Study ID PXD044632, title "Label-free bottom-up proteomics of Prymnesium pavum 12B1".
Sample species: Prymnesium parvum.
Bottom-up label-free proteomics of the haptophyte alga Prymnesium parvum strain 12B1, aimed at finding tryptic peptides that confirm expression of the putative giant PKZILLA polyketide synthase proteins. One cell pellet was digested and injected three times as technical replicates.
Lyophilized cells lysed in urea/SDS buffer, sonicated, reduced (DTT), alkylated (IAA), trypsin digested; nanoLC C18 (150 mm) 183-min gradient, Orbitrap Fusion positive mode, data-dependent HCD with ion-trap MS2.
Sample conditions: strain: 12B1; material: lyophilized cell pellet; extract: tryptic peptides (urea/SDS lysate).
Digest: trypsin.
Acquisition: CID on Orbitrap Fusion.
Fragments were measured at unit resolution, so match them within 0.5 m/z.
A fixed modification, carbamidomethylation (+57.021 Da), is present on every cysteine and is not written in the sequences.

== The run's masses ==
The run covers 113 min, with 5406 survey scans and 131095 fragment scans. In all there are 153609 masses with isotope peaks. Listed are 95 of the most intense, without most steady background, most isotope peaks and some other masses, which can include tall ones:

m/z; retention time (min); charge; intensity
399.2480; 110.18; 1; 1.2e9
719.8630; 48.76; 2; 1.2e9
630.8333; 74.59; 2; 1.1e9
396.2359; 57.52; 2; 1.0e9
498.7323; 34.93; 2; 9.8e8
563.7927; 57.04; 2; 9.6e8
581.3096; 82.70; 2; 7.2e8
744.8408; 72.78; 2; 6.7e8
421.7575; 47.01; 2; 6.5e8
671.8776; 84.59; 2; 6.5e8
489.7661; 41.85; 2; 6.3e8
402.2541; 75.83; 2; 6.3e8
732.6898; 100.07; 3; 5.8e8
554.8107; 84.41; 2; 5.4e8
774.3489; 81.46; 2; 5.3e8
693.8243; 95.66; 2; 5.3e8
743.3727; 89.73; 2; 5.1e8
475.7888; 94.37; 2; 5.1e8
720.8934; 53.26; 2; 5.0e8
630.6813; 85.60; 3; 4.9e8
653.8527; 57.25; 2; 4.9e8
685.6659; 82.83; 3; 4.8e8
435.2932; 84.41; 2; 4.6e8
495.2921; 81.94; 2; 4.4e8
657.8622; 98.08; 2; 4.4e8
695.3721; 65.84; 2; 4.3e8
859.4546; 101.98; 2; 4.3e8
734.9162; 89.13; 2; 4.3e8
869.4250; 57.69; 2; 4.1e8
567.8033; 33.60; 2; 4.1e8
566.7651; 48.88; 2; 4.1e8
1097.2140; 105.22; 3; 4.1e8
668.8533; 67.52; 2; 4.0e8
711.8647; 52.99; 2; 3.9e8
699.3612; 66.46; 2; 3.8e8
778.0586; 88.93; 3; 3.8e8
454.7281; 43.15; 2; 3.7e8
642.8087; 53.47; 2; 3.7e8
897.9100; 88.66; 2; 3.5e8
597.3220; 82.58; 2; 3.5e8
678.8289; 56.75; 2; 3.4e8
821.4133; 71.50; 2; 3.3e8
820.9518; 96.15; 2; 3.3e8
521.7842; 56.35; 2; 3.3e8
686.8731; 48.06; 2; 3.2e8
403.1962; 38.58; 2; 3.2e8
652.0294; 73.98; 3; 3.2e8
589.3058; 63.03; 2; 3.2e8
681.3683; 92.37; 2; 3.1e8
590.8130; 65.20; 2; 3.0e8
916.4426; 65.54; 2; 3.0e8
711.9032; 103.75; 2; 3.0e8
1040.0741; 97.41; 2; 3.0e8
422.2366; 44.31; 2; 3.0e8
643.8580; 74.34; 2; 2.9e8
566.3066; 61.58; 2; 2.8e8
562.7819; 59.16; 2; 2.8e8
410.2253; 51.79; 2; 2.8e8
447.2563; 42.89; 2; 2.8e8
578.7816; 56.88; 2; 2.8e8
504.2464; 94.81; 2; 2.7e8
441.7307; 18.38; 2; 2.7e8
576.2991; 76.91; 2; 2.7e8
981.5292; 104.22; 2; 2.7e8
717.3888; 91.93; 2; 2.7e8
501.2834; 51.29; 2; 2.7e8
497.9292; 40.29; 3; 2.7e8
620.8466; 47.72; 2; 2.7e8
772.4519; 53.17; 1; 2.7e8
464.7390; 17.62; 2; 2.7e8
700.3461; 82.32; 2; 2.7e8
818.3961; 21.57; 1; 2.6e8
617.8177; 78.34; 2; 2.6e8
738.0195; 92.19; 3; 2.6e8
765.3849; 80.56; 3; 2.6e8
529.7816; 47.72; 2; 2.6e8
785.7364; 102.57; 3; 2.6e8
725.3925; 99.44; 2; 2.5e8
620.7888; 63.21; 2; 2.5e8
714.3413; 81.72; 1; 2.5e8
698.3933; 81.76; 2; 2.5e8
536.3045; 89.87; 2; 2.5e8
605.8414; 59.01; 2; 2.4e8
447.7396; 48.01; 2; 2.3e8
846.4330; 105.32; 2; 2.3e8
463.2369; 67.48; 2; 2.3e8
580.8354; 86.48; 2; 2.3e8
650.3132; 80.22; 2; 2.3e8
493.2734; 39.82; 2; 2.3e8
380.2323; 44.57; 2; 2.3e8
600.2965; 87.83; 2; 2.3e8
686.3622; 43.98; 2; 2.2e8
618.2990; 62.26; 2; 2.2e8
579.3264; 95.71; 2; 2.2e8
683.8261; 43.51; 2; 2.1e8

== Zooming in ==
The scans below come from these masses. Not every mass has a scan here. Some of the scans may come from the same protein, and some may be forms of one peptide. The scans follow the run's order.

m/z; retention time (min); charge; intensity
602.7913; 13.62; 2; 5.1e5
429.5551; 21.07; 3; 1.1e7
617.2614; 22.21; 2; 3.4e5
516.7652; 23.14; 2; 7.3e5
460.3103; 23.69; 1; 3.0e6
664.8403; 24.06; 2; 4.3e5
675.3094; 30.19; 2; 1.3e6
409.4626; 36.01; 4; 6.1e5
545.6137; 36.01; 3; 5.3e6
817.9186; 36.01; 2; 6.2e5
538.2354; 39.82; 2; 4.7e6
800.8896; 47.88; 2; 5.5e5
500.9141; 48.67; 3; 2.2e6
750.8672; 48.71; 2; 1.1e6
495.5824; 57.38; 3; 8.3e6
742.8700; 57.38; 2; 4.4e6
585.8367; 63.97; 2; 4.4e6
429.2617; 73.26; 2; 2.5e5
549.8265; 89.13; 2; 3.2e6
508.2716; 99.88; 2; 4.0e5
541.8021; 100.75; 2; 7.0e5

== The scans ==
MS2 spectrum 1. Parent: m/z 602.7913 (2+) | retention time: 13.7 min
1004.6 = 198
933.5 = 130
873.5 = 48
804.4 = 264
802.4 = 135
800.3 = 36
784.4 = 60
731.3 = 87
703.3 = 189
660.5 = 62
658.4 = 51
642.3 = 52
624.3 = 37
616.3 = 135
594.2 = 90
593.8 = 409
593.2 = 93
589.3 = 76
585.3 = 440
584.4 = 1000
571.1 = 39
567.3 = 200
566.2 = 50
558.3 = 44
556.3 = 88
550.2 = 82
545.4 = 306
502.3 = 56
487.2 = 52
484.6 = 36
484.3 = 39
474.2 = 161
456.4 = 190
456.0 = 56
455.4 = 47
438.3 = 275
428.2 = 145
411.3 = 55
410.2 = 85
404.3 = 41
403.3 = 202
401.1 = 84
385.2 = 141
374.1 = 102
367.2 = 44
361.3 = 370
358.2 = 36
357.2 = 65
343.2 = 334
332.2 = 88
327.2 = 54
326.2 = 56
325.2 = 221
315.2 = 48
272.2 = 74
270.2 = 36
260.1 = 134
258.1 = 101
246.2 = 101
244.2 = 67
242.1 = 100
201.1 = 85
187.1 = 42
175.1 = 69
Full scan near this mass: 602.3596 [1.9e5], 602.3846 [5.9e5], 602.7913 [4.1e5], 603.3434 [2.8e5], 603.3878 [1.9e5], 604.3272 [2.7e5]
Marked peaks:
y3: 332.2
y4: 403.3
y6: 545.4
y7: 616.3
y9: 804.4
y10: 933.5
y11: 1004.6
y12^2: 567.3
b2: 201.1
b3: 272.2
b4: 401.1
b5: 502.3
b6: 589.3
b7: 660.5
b8: 731.3
b9: 802.4
b10: 873.5
y3-17: 315.2
y4-18: 385.2
y5-18: 456.4
y8-18^2: 343.2
b5-18: 484.3
b7-18: 642.3
b9-18: 784.4
a3: 244.2
y5 or a5: 474.2
y8 or a8: 703.3
p-18^2: 593.8
y4 iso1: 404.3
Shortlist:
1. AEAETSAAAANAK [high, 99%]
Source protein: Dynein heavy chain (AB1Y20_006588, A0AB34J026)

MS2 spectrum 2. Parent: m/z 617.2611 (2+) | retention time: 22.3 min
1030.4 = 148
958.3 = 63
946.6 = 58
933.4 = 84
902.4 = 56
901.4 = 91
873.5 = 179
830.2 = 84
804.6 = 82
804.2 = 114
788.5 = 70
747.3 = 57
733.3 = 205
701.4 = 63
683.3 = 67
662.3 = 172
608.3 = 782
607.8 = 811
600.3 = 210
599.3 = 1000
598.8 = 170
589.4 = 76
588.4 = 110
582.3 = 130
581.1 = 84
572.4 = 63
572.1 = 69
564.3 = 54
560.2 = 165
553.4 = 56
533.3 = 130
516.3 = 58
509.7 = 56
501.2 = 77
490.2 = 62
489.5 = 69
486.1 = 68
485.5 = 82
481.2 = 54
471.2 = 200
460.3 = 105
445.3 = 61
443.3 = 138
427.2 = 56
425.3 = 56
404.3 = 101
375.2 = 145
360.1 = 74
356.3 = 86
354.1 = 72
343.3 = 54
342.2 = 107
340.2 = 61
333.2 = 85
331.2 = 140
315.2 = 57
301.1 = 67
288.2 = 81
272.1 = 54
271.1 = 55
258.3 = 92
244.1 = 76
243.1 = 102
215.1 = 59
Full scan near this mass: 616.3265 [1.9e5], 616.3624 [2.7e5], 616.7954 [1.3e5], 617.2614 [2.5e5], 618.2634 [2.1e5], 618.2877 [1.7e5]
Marked peaks:
y3: 333.2
y4: 404.3
y5: 533.3
y6: 662.3
y7: 733.3
y9: 933.4
y11^2: 560.2
b4: 301.1
b6: 501.2
b7: 572.4
b8: 701.4
b9: 830.2
b10: 901.4
b11: 1030.4
y3-18: 315.2
y5-17: 516.3
b8-18: 683.3
p-18^2: 607.8
b10 iso1: 902.4
Shortlist:
1. GGGEEAAEEAEGK [high, 99%]
Source protein: Protein kinase domain-containing protein (AB1Y20_014280, A0AB34IFU7)

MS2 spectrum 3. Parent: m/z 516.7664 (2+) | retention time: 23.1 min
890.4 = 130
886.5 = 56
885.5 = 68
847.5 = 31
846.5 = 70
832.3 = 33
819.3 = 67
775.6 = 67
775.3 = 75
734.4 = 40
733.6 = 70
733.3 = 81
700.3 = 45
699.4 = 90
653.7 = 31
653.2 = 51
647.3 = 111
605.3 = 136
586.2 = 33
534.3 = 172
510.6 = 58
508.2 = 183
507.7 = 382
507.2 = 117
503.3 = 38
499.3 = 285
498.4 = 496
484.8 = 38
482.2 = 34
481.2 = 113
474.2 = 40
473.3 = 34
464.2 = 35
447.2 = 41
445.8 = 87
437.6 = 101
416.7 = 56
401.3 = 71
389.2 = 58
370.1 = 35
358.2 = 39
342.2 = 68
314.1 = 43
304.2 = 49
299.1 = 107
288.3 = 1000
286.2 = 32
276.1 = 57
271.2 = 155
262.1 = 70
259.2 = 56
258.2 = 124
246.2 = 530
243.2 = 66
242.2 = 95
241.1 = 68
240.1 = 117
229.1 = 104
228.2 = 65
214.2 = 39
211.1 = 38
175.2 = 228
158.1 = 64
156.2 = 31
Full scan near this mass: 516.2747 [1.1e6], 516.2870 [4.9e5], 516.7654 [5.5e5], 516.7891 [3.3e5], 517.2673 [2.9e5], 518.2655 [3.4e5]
Marked peaks:
y2: 262.1
y4: 447.2
y5: 534.3
y6: 647.3
b3: 258.2
b5: 499.3
b9: 886.5
b3-18: 240.1
a4: 358.2
b5-18 or y9^2: 481.2
p-18^2: 507.7
Shortlist:
1. ASVQLSNADK [high, 99%]
Source protein: Dynein heavy chain (AB1Y20_006588, A0AB34J026)

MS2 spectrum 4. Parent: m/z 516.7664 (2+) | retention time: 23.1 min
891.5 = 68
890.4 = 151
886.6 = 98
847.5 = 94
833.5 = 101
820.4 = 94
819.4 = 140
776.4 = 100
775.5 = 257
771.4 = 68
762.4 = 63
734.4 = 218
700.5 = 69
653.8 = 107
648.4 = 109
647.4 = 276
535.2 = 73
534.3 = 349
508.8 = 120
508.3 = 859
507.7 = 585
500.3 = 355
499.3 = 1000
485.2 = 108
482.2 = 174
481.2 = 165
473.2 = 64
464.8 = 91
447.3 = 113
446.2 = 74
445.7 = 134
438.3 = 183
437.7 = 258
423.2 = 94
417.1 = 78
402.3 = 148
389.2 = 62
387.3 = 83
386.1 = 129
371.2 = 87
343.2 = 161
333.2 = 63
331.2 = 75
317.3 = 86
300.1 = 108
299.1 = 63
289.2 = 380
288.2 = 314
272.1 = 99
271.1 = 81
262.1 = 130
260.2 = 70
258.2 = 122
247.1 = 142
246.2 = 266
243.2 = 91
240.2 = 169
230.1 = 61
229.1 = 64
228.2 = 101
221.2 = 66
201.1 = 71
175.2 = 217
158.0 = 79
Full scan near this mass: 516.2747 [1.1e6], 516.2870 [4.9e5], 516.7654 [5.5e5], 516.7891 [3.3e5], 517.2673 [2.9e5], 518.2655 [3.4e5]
The same precursor as scan 3 and at about the same time. The peaks in common include that scan's b3, b5, b9, y2, y4, y5 and y6.
Marked peaks:
y2: 262.1
y3: 333.2
y4: 447.3
y5: 534.3
y6: 647.4
y7: 775.5
b3: 258.2
b4: 386.1
b5: 499.3
b7: 700.5
b8: 771.4
b9: 886.6
b3-18: 240.2
b5-17: 482.2
b5-18 or y9^2: 481.2
p-18^2: 508.3
b5 iso1: 500.3
y5 iso1: 535.2
y6 iso1: 648.4
y7 iso1: 776.4
Shortlist:
1. ASVQLSNADK [high, 99%]
Source protein: Dynein heavy chain (AB1Y20_006588, A0AB34J026)

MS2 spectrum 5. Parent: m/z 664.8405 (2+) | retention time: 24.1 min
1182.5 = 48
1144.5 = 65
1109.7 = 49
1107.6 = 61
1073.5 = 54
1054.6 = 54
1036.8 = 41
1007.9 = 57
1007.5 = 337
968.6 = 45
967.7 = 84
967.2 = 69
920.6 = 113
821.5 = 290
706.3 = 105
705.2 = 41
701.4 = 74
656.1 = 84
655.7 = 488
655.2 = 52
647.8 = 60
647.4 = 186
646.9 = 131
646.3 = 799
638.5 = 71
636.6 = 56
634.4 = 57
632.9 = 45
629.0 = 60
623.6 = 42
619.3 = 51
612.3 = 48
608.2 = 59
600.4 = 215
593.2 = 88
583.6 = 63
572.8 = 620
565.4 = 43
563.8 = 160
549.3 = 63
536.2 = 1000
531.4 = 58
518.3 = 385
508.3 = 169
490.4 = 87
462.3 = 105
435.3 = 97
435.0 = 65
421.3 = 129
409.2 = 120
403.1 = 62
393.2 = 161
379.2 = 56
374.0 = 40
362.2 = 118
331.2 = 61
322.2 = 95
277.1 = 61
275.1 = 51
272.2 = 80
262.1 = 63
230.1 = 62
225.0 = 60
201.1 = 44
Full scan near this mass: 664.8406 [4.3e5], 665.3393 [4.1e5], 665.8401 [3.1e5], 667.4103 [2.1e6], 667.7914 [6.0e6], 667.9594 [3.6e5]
Marked peaks:
y3: 275.1
y4: 362.2
y7: 619.3
y8: 706.3
y9: 821.5
y10: 920.6
y11: 1007.5
y12: 1144.5
y12^2: 572.8
b3: 322.2
b4: 409.2
b5: 508.3
b10: 967.7
b11: 1054.6
b13: 1182.5
b5-18: 490.4
b12-18: 1107.6
y12-18^2 or b12^2: 563.8
p-18^2: 655.7
b10 iso1: 968.6
Shortlist:
1. LAHSVDSSAVSAGK [high, 99%]
Source protein: Anoctamin (AB1Y20_020279, A0AB34JU82)

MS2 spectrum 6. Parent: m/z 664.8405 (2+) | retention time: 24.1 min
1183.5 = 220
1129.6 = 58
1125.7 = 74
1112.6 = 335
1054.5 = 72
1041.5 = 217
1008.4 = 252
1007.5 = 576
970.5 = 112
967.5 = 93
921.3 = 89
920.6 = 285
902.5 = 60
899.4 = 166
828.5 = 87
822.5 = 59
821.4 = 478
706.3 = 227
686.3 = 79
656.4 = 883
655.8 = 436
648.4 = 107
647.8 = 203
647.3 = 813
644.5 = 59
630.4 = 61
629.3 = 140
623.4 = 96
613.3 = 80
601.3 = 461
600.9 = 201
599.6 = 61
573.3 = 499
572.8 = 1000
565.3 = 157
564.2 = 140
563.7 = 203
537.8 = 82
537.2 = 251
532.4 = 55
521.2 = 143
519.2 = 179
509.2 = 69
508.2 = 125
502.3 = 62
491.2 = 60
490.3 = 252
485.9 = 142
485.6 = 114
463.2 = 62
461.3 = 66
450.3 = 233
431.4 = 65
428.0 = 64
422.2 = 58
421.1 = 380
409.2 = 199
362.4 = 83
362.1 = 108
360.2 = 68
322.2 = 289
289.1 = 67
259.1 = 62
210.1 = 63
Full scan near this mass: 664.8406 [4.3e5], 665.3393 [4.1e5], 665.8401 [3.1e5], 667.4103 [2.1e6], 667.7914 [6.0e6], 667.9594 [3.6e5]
Same precursor as scan 5 and at about the same time. Recurring here: that scan's b10, b11, y4, y8, y9, y10, y11 and y12^2.
Marked peaks:
y4: 362.1
y5: 461.3
y6: 532.4
y8: 706.3
y9: 821.4
y10: 920.6
y11: 1007.5
y12^2: 572.8
b3: 322.2
b4: 409.2
b5: 508.2
b6: 623.4
b10: 967.5
b11: 1054.5
b12: 1125.7
y10-18: 902.5
b5-18: 490.3
p-18^2: 655.8
b5-18 iso1: 491.2
y9 iso1: 822.5
y11 iso1: 1008.4
Shortlist:
1. LAHSVDSSAVSAGK [high, 99%]
Source protein: Anoctamin (AB1Y20_020279, A0AB34JU82)

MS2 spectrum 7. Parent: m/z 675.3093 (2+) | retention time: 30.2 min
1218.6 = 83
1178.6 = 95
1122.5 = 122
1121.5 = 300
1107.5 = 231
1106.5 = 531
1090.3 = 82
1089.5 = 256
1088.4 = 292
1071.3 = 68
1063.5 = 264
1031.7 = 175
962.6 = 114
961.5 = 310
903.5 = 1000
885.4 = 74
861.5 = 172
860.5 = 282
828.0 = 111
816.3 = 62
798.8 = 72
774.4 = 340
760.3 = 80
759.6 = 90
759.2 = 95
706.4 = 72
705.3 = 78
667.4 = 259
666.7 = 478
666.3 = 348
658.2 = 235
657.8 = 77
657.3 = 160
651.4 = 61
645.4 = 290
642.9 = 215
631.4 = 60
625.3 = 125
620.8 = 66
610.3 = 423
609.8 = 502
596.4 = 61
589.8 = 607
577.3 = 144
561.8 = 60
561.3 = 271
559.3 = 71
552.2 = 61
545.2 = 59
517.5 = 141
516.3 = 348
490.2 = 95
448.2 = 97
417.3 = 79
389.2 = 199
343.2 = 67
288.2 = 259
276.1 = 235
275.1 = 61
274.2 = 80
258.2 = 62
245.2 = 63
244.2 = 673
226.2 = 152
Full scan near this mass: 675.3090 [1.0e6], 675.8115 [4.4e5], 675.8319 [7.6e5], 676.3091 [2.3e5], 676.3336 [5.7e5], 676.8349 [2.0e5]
Marked peaks:
y2: 244.2
y3: 343.2
y6: 645.4
y8: 860.5
y9: 961.5
y10: 1121.5
y10^2: 561.3
y11: 1218.6
y11^2: 609.8
b3: 389.2
b4: 490.2
b6: 705.3
b10: 1106.5
y2-18: 226.2
b7-17: 816.3
b10-18: 1088.4
p-18^2: 666.7
y8 iso1: 861.5
y9 iso1: 962.6
b10 iso1: 1107.5
y10 iso1: 1122.5
Shortlist:
1. MPCTTNQSSVPK [high, 99%]
Source protein: NADPH-dependent FMN reductase-like domain-containing protein (AB1Y20_013291, A0AB34IL34)

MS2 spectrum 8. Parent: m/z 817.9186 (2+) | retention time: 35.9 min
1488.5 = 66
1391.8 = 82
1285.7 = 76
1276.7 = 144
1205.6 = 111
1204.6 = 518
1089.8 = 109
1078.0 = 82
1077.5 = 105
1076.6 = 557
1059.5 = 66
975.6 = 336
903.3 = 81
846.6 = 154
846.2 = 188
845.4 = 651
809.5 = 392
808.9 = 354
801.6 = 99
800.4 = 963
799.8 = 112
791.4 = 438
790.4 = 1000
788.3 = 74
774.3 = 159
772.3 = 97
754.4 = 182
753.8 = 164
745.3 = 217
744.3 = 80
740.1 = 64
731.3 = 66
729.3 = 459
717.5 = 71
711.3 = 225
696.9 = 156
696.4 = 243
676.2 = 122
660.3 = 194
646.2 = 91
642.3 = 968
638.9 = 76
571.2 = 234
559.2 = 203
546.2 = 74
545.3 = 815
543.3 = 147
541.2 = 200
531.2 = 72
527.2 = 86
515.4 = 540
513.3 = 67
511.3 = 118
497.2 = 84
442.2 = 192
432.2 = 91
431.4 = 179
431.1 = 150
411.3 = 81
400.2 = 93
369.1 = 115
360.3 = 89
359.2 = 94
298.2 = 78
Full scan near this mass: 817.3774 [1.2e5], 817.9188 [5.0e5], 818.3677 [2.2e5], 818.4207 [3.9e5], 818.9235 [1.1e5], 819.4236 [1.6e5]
Marked peaks:
y7: 790.4
y9: 975.6
y10: 1076.6
y12: 1276.7
y12^2: 638.9
y13: 1391.8
y13^2: 696.4
b3: 359.2
b5: 559.2
b6: 660.3
b7: 717.5
b8: 845.4
b10^2: 545.3
b11: 1204.6
y6-17: 676.2
y7-18: 772.3
y10-17: 1059.5
b4-18: 442.2
b5-18: 541.2
b6-18: 642.3
b12-18: 1285.7
a5: 531.2
p-18^2: 808.9
y7 iso1: 791.4
b8 iso1: 846.2
y10 iso1: 1077.5
b11 iso1: 1205.6
Shortlist:
1. KDDTVTGKPFDVNAK [high, 99%]
Source protein: Ankyrin repeat protein (AB1Y20_006282, A0AB34J4Q2)

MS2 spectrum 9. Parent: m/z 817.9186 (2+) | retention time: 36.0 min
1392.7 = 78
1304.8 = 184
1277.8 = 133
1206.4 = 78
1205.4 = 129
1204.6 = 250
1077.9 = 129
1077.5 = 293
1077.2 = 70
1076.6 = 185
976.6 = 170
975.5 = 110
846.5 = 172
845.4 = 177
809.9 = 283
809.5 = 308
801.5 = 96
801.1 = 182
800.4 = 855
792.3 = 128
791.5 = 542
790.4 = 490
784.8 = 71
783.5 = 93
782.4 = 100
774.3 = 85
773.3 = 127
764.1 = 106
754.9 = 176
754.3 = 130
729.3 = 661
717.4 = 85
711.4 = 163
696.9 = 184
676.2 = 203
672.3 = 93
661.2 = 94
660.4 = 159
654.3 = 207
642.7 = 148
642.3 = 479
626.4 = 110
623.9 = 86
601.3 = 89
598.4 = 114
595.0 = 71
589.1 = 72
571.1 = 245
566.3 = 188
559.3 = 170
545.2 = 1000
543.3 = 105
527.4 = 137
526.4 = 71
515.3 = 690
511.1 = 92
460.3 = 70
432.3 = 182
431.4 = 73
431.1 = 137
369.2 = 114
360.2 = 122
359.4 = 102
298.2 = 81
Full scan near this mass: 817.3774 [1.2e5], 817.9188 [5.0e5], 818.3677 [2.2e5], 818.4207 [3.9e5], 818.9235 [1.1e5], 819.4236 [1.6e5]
The same precursor as scan 8 and at about the same time. The peaks in common include that scan's b6, b7, b8, b10^2, b11, y7, y9 and y10.
Marked peaks:
y4: 431.4
y7: 790.4
y9: 975.5
y10: 1076.6
b4: 460.3
b5: 559.3
b6: 660.4
b7: 717.4
b8: 845.4
b10^2: 545.2
b11: 1204.6
b6-18: 642.3
a4: 432.3
b7^2 or b3: 359.4
b11 iso1: 1205.4
Shortlist:
1. KDDTVTGKPFDVNAK [high, 99%]
Source protein: Ankyrin repeat protein (AB1Y20_006282, A0AB34J4Q2)

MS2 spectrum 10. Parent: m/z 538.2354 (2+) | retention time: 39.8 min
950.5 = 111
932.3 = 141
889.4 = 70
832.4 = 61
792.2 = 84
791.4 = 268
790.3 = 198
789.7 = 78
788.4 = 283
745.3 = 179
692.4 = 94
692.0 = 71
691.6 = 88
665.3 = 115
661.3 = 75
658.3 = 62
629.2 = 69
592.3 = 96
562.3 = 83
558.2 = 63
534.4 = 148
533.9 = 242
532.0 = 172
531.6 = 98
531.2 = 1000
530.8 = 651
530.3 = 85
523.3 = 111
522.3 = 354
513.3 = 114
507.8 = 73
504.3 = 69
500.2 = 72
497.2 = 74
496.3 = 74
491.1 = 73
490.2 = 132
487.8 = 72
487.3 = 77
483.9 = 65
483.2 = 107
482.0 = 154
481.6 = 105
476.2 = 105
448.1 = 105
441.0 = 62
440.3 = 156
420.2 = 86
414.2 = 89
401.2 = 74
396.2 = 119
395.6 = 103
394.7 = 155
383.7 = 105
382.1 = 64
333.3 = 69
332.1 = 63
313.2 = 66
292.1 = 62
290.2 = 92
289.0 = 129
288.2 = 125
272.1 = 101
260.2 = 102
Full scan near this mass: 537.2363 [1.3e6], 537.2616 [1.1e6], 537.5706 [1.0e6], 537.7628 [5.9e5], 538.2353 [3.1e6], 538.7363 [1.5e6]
Marked peaks: no assignments
Shortlist: not identified

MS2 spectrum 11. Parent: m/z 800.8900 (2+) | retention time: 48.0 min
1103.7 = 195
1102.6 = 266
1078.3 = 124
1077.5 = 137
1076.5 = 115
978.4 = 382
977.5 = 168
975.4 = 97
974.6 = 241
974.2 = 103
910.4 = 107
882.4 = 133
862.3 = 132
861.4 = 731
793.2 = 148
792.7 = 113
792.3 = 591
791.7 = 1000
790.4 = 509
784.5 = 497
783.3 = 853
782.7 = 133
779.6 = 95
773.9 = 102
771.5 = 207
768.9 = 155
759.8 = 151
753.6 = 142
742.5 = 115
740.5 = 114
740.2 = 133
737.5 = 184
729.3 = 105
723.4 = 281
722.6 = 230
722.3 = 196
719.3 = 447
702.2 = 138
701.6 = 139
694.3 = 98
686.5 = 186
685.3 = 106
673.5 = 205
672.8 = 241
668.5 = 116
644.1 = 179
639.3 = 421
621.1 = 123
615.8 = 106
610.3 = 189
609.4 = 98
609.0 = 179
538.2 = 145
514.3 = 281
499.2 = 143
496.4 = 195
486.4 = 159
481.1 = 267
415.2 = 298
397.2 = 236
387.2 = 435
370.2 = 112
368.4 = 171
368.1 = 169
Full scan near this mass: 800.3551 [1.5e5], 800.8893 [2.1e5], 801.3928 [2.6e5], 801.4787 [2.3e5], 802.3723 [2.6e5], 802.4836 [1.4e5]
Marked peaks:
y6: 719.3
y7: 790.4
y8: 861.4
y9: 974.6
y10: 1102.6
b4: 499.2
b6: 740.5
b5-17: 610.3
b6-18: 722.3
b6-17: 723.4
p-18^2: 791.7
y8 iso1: 862.3
y9 iso1: 975.4
y10 iso1: 1103.7
Shortlist:
1. EQQIQIAADQEEAK [fairly high, 90%]
Source protein: Dynein heavy chain (AB1Y20_006588, A0AB34J026)

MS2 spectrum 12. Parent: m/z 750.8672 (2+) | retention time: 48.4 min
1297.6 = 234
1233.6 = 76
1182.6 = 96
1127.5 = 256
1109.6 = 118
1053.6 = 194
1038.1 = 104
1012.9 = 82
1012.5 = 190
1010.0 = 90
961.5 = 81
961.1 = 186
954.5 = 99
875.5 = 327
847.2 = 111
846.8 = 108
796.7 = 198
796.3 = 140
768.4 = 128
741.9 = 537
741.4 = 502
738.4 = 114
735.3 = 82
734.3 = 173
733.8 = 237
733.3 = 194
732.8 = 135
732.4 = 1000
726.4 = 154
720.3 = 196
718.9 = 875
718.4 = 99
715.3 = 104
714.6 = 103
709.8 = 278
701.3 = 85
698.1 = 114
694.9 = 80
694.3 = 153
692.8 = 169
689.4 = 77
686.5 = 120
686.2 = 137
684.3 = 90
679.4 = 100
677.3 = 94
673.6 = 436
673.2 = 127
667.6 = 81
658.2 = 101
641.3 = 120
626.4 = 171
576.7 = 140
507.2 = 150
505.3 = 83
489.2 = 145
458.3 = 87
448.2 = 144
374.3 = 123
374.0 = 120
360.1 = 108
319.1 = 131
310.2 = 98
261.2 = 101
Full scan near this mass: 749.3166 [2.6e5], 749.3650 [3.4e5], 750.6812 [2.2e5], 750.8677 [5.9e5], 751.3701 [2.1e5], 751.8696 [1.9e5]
Marked peaks:
y3: 319.1
y4: 448.2
y9: 875.5
y10: 1012.5
y11: 1127.5
b2: 261.2
b4: 489.2
b9: 954.5
b10: 1053.6
b11: 1182.6
b12: 1297.6
y11-18: 1109.6
b3 or y7^2: 374.3
p-18^2: 741.9
Shortlist:
1. M(+15.99)LLDHGATVVEDGK [high, 99%]
Source protein: Ankyrin repeat protein (AB1Y20_006282, A0AB34J4Q2)

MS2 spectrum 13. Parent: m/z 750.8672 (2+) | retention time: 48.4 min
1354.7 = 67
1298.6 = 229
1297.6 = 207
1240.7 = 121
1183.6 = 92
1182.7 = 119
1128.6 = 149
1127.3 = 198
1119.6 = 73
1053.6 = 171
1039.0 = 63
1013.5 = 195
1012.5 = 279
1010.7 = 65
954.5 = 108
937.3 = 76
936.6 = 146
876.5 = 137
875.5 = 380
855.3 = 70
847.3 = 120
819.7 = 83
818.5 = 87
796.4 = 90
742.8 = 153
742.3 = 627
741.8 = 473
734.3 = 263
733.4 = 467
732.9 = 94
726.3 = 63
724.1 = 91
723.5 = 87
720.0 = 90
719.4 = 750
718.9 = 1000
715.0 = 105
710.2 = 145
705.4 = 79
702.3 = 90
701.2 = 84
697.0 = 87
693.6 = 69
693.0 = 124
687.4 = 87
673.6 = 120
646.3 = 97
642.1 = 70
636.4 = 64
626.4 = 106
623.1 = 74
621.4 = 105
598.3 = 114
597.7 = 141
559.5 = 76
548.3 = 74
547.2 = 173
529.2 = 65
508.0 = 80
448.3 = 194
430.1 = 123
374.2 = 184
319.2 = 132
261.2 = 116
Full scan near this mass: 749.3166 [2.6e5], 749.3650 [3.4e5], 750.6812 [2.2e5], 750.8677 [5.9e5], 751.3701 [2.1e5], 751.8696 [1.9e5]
The same precursor as scan 12 and at about the same time. The peaks in common include scan 12's b10, b11, b12, y3, y4, y9, y10 and y11.
Marked peaks:
y3: 319.2
y4: 448.3
y5: 547.2
y6: 646.3
y8: 818.5
y9: 875.5
y10: 1012.5
y11: 1127.3
y12: 1240.7
b2: 261.2
b3: 374.2
b5: 626.4
b8: 855.3
b9: 954.5
b10: 1053.6
b11: 1182.7
b12: 1297.6
b13: 1354.7
y4-18: 430.1
y5-18: 529.2
a5: 598.3
a7: 726.3
p-18^2: 741.8
y5 iso1: 548.3
y9 iso1: 876.5
y10 iso1: 1013.5
b11 iso1: 1183.6
Shortlist:
1. M(+15.99)LLDHGATVVEDGK [high, 99%]
Source protein: Ankyrin repeat protein (AB1Y20_006282, A0AB34J4Q2)

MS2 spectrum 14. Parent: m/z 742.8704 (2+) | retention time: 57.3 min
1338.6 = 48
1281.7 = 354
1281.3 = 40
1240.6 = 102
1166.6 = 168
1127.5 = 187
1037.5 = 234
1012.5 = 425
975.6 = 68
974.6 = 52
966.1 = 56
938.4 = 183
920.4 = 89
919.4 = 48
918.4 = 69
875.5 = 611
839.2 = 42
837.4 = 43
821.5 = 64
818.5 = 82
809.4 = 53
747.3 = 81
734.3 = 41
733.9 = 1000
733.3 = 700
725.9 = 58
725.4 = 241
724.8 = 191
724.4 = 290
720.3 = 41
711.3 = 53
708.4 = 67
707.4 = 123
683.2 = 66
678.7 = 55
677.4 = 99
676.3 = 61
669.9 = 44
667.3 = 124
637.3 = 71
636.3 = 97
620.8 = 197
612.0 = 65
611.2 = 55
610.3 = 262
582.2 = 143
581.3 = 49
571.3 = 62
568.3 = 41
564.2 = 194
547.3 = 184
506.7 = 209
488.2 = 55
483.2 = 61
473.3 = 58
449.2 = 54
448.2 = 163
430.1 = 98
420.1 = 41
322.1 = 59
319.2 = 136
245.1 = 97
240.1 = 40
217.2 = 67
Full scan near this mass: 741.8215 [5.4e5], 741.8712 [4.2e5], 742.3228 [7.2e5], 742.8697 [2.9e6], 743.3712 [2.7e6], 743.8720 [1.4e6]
Compared with scan 12, the neutral mass is about 15.99 Da lighter. The peaks in common include that scan's y3, y4, y9, y10 and y11. Moved by the same mass: scan 12's b2 to 245.1, b4 to 473.3, b9 to 938.4, b10 to 1037.5, b11 to 1166.6.
Marked peaks:
y3: 319.2
y4: 448.2
y5: 547.3
y7: 747.3
y8: 818.5
y9: 875.5
y10: 1012.5
y10^2: 506.7
y11: 1127.5
y11^2: 564.2
y12: 1240.6
y12^2: 620.8
y13^2: 677.4
b2: 245.1
b4: 473.3
b5: 610.3
b6: 667.3
b9: 938.4
b10: 1037.5
b11: 1166.6
b12: 1281.7
b13: 1338.6
y4-18: 430.1
b7-18: 720.3
b8-18: 821.5
b9-18: 920.4
a2: 217.2
a5: 582.2
p-18^2: 733.9
y4 iso1: 449.2
b5 iso1: 611.2
Shortlist:
1. MLLDHGATVVEDGK [high, 99%]
Source protein: Ankyrin repeat protein (AB1Y20_006282, A0AB34J4Q2)

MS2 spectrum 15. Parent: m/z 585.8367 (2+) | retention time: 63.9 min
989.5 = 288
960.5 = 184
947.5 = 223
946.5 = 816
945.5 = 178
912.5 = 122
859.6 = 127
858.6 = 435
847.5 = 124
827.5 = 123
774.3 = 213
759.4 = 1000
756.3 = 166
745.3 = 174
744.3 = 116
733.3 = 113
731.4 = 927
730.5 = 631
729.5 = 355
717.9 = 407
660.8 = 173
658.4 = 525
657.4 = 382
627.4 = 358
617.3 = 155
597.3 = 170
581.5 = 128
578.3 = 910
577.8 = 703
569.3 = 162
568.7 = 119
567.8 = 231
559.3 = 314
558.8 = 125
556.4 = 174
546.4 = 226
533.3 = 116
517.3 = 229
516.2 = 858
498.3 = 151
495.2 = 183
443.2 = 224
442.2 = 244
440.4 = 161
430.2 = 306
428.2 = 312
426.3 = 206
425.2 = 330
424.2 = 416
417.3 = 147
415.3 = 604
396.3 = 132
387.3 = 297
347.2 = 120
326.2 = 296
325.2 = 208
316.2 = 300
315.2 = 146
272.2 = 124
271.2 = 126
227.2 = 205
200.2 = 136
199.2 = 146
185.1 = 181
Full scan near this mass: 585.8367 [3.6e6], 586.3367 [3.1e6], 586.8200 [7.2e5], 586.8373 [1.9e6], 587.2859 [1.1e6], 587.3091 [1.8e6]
Marked peaks: no assignments
Shortlist: none found

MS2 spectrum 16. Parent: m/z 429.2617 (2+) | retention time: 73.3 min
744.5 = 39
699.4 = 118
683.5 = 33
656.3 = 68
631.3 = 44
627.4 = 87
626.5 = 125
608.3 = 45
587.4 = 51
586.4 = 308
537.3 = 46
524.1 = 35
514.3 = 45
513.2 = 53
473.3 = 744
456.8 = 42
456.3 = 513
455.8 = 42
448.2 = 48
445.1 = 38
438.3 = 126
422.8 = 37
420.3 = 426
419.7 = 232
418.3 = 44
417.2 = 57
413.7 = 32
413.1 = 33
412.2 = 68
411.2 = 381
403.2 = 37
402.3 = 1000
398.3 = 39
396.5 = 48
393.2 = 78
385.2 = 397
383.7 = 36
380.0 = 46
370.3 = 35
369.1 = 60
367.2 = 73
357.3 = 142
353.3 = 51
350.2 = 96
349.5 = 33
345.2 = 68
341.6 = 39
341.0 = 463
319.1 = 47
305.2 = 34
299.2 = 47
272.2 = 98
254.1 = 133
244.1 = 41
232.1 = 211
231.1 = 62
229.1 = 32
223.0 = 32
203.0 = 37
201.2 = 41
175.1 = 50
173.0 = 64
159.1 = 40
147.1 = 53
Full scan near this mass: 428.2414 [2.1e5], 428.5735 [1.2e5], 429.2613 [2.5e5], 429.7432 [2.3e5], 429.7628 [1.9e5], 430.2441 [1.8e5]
Marked peaks:
y1: 175.1
y2: 232.1
y3: 345.2
y4: 402.3
y5: 473.3
y6: 586.4
y7: 699.4
y7^2: 350.2
b2: 159.1
b3: 272.2
b4: 385.2
b5: 456.3
b6: 513.2
b7: 626.5
b8: 683.5
b3-18: 254.1
b4-18: 367.2
b5-18: 438.3
b7-18: 608.3
a3: 244.1
a4: 357.3
p-18^2: 420.3
y4 iso1: 403.2
y6 iso1: 587.4
Shortlist:
1. ASLLAGLGR [high, 99%]
Source protein: EF-hand domain-containing protein (AB1Y20_019240, A0AB34JU23)

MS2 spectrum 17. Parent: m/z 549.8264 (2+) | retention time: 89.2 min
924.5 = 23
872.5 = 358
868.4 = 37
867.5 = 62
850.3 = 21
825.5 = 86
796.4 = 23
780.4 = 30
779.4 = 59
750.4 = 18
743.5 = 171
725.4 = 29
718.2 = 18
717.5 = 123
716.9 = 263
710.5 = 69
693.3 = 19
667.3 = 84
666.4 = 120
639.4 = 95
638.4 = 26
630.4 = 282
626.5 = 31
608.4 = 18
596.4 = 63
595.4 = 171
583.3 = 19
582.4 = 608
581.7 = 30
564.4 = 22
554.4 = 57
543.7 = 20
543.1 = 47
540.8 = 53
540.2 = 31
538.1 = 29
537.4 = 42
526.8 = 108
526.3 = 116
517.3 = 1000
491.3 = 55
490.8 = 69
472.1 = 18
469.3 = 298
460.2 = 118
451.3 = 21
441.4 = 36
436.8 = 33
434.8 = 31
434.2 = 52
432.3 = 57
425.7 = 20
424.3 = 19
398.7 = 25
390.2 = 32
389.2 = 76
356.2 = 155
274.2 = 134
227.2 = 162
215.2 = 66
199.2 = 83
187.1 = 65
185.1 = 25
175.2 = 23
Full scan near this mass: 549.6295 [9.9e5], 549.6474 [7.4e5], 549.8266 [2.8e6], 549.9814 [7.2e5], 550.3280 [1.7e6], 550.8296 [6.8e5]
Marked peaks:
y1: 175.2
y2: 274.2
y3: 389.2
y4: 460.2
y5: 517.3
y6: 630.4
y7: 743.5
y8: 872.5
y8^2: 436.8
b2: 227.2
b3: 356.2
b4: 469.3
b5: 582.4
b6: 639.4
b7: 710.5
b8: 825.5
b9: 924.5
y7-18: 725.4
b4-18: 451.3
b5-18: 564.4
a2: 199.2
a4: 441.4
a5: 554.4
p-18^2: 540.8
b5 iso1: 583.3
Shortlist:
1. ILELLGADVR [high, 99%]
Source protein: NADPH-dependent FMN reductase-like domain-containing protein (AB1Y20_013291, A0AB34IL34)

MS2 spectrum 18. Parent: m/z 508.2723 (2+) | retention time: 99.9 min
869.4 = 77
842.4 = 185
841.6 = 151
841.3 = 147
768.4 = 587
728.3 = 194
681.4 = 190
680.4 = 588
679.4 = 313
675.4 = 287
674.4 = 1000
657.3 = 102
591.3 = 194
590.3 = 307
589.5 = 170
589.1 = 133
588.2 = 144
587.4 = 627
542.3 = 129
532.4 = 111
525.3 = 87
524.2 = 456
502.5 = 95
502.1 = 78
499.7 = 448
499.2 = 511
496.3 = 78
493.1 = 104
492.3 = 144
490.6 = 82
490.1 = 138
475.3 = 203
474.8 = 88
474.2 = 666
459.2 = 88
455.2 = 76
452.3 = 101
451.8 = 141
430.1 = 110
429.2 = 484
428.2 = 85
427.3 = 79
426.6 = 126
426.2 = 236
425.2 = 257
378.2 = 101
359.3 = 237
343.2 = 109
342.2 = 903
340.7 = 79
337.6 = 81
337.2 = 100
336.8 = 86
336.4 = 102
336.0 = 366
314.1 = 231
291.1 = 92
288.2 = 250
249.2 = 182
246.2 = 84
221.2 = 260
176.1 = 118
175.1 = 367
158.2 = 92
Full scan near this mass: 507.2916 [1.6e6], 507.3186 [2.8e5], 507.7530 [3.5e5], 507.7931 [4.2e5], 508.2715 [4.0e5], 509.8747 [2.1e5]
Marked peaks:
y1: 175.1
y2: 288.2
y3: 359.3
y4: 474.2
y5: 587.4
y6: 674.4
y8^2: 451.8
b3: 342.2
b4: 429.2
b5: 542.3
b6: 657.3
b7: 728.3
b8: 841.6
b5-18: 524.2
a3: 314.1
p-18^2: 499.2
b4 iso1: 430.1
b5-18 iso1: 525.3
y5 iso1: 588.2
y6 iso1: 675.4
Shortlist:
1. (+42.01)-ADLSLDALR [high, 99%]
Source protein: Anaphase-promoting complex subunit 6 (AB1Y20_000297, A0AB34K7T0)

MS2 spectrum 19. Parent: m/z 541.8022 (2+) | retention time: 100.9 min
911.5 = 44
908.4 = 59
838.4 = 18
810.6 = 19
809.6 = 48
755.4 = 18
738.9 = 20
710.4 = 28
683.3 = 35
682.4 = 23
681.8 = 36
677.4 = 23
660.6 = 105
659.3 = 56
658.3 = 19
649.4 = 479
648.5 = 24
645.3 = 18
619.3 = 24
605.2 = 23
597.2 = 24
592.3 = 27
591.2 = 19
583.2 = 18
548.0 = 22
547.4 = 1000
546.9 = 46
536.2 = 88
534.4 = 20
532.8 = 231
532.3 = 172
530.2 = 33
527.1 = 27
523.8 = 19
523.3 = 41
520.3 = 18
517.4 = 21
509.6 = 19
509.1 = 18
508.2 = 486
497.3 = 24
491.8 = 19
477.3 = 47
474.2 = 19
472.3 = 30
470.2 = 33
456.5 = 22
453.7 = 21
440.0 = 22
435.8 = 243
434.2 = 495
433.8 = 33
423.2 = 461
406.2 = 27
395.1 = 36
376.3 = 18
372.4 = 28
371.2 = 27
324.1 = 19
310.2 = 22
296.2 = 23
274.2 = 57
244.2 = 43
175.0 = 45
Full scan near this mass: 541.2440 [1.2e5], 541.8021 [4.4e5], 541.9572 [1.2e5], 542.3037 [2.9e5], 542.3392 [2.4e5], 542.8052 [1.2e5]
Marked peaks:
y1: 175.0
y3: 434.2
y4: 547.4
y5: 660.6
y7^2: 435.8
b3: 310.2
b4: 423.2
b5: 536.2
b6: 649.4
b7: 809.6
b8: 908.4
y4-17: 530.2
b4-17: 406.2
p-18^2: 532.8
b7 iso1: 810.6
Shortlist:
1. (-17.03)-QTPLILCVR [high, 99%]
Source protein: Ankyrin repeat protein (AB1Y20_006282, A0AB34J4Q2)

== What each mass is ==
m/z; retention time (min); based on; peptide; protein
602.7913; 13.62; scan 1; AEAETSAAAANAK; Dynein heavy chain (A0AB34J026)
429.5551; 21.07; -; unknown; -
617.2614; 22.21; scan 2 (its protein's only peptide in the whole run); GGGEEAAEEAEGK; Protein kinase domain-containing protein (A0AB34IFU7) (rests on one peptide)
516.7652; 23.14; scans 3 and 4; ASVQLSNADK; Dynein heavy chain (A0AB34J026)
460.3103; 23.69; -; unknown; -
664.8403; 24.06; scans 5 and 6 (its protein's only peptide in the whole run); LAHSVDSSAVSAGK; Anoctamin (A0AB34JU82) (rests on one peptide)
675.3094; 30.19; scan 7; MPCTTNQSSVPK; NADPH-dependent FMN reductase-like domain-containing protein (A0AB34IL34)
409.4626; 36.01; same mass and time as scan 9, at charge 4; KDDTVTGKPFDVNAK; Ankyrin repeat protein (A0AB34J4Q2)
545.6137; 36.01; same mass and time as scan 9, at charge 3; KDDTVTGKPFDVNAK; Ankyrin repeat protein (A0AB34J4Q2)
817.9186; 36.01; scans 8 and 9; KDDTVTGKPFDVNAK; Ankyrin repeat protein (A0AB34J4Q2)
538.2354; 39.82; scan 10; unknown; -
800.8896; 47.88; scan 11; EQQIQIAADQEEAK; Dynein heavy chain (A0AB34J026)
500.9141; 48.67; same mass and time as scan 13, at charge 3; M(+15.99)LLDHGATVVEDGK; Ankyrin repeat protein (A0AB34J4Q2)
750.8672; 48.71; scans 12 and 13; M(+15.99)LLDHGATVVEDGK; Ankyrin repeat protein (A0AB34J4Q2)
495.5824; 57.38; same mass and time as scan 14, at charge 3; MLLDHGATVVEDGK; Ankyrin repeat protein (A0AB34J4Q2)
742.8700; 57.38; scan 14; MLLDHGATVVEDGK; Ankyrin repeat protein (A0AB34J4Q2)
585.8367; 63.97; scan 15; unknown; -
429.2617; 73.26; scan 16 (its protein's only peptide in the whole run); ASLLAGLGR; EF-hand domain-containing protein (A0AB34JU23) (rests on one peptide)
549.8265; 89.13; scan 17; ILELLGADVR; NADPH-dependent FMN reductase-like domain-containing protein (A0AB34IL34)
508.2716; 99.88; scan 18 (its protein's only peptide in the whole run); (+42.01)-ADLSLDALR; Anaphase-promoting complex subunit 6 (A0AB34K7T0) (rests on one peptide)
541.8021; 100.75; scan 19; (-17.03)-QTPLILCVR; Ankyrin repeat protein (A0AB34J4Q2)

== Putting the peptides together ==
- Scans 1, 3, 4 and 11: 3 peptides of Dynein heavy chain (AB1Y20_006588, A0AB34J026). These scans cover residues 2666-2679, 2683-2695 and 2912-2921 of its 4067 residues.
- Scans 7 and 17: 2 peptides of NADPH-dependent FMN reductase-like domain-containing protein (AB1Y20_013291, A0AB34IL34). These scans cover residues 148-157 and 254-265 of its 341 residues.
- Scans 8, 9, 12, 13, 14 and 19: 3 peptides of Ankyrin repeat protein (AB1Y20_006282, A0AB34J4Q2). These scans cover residues 35-49, 54-62 and 79-92 of its 214 residues.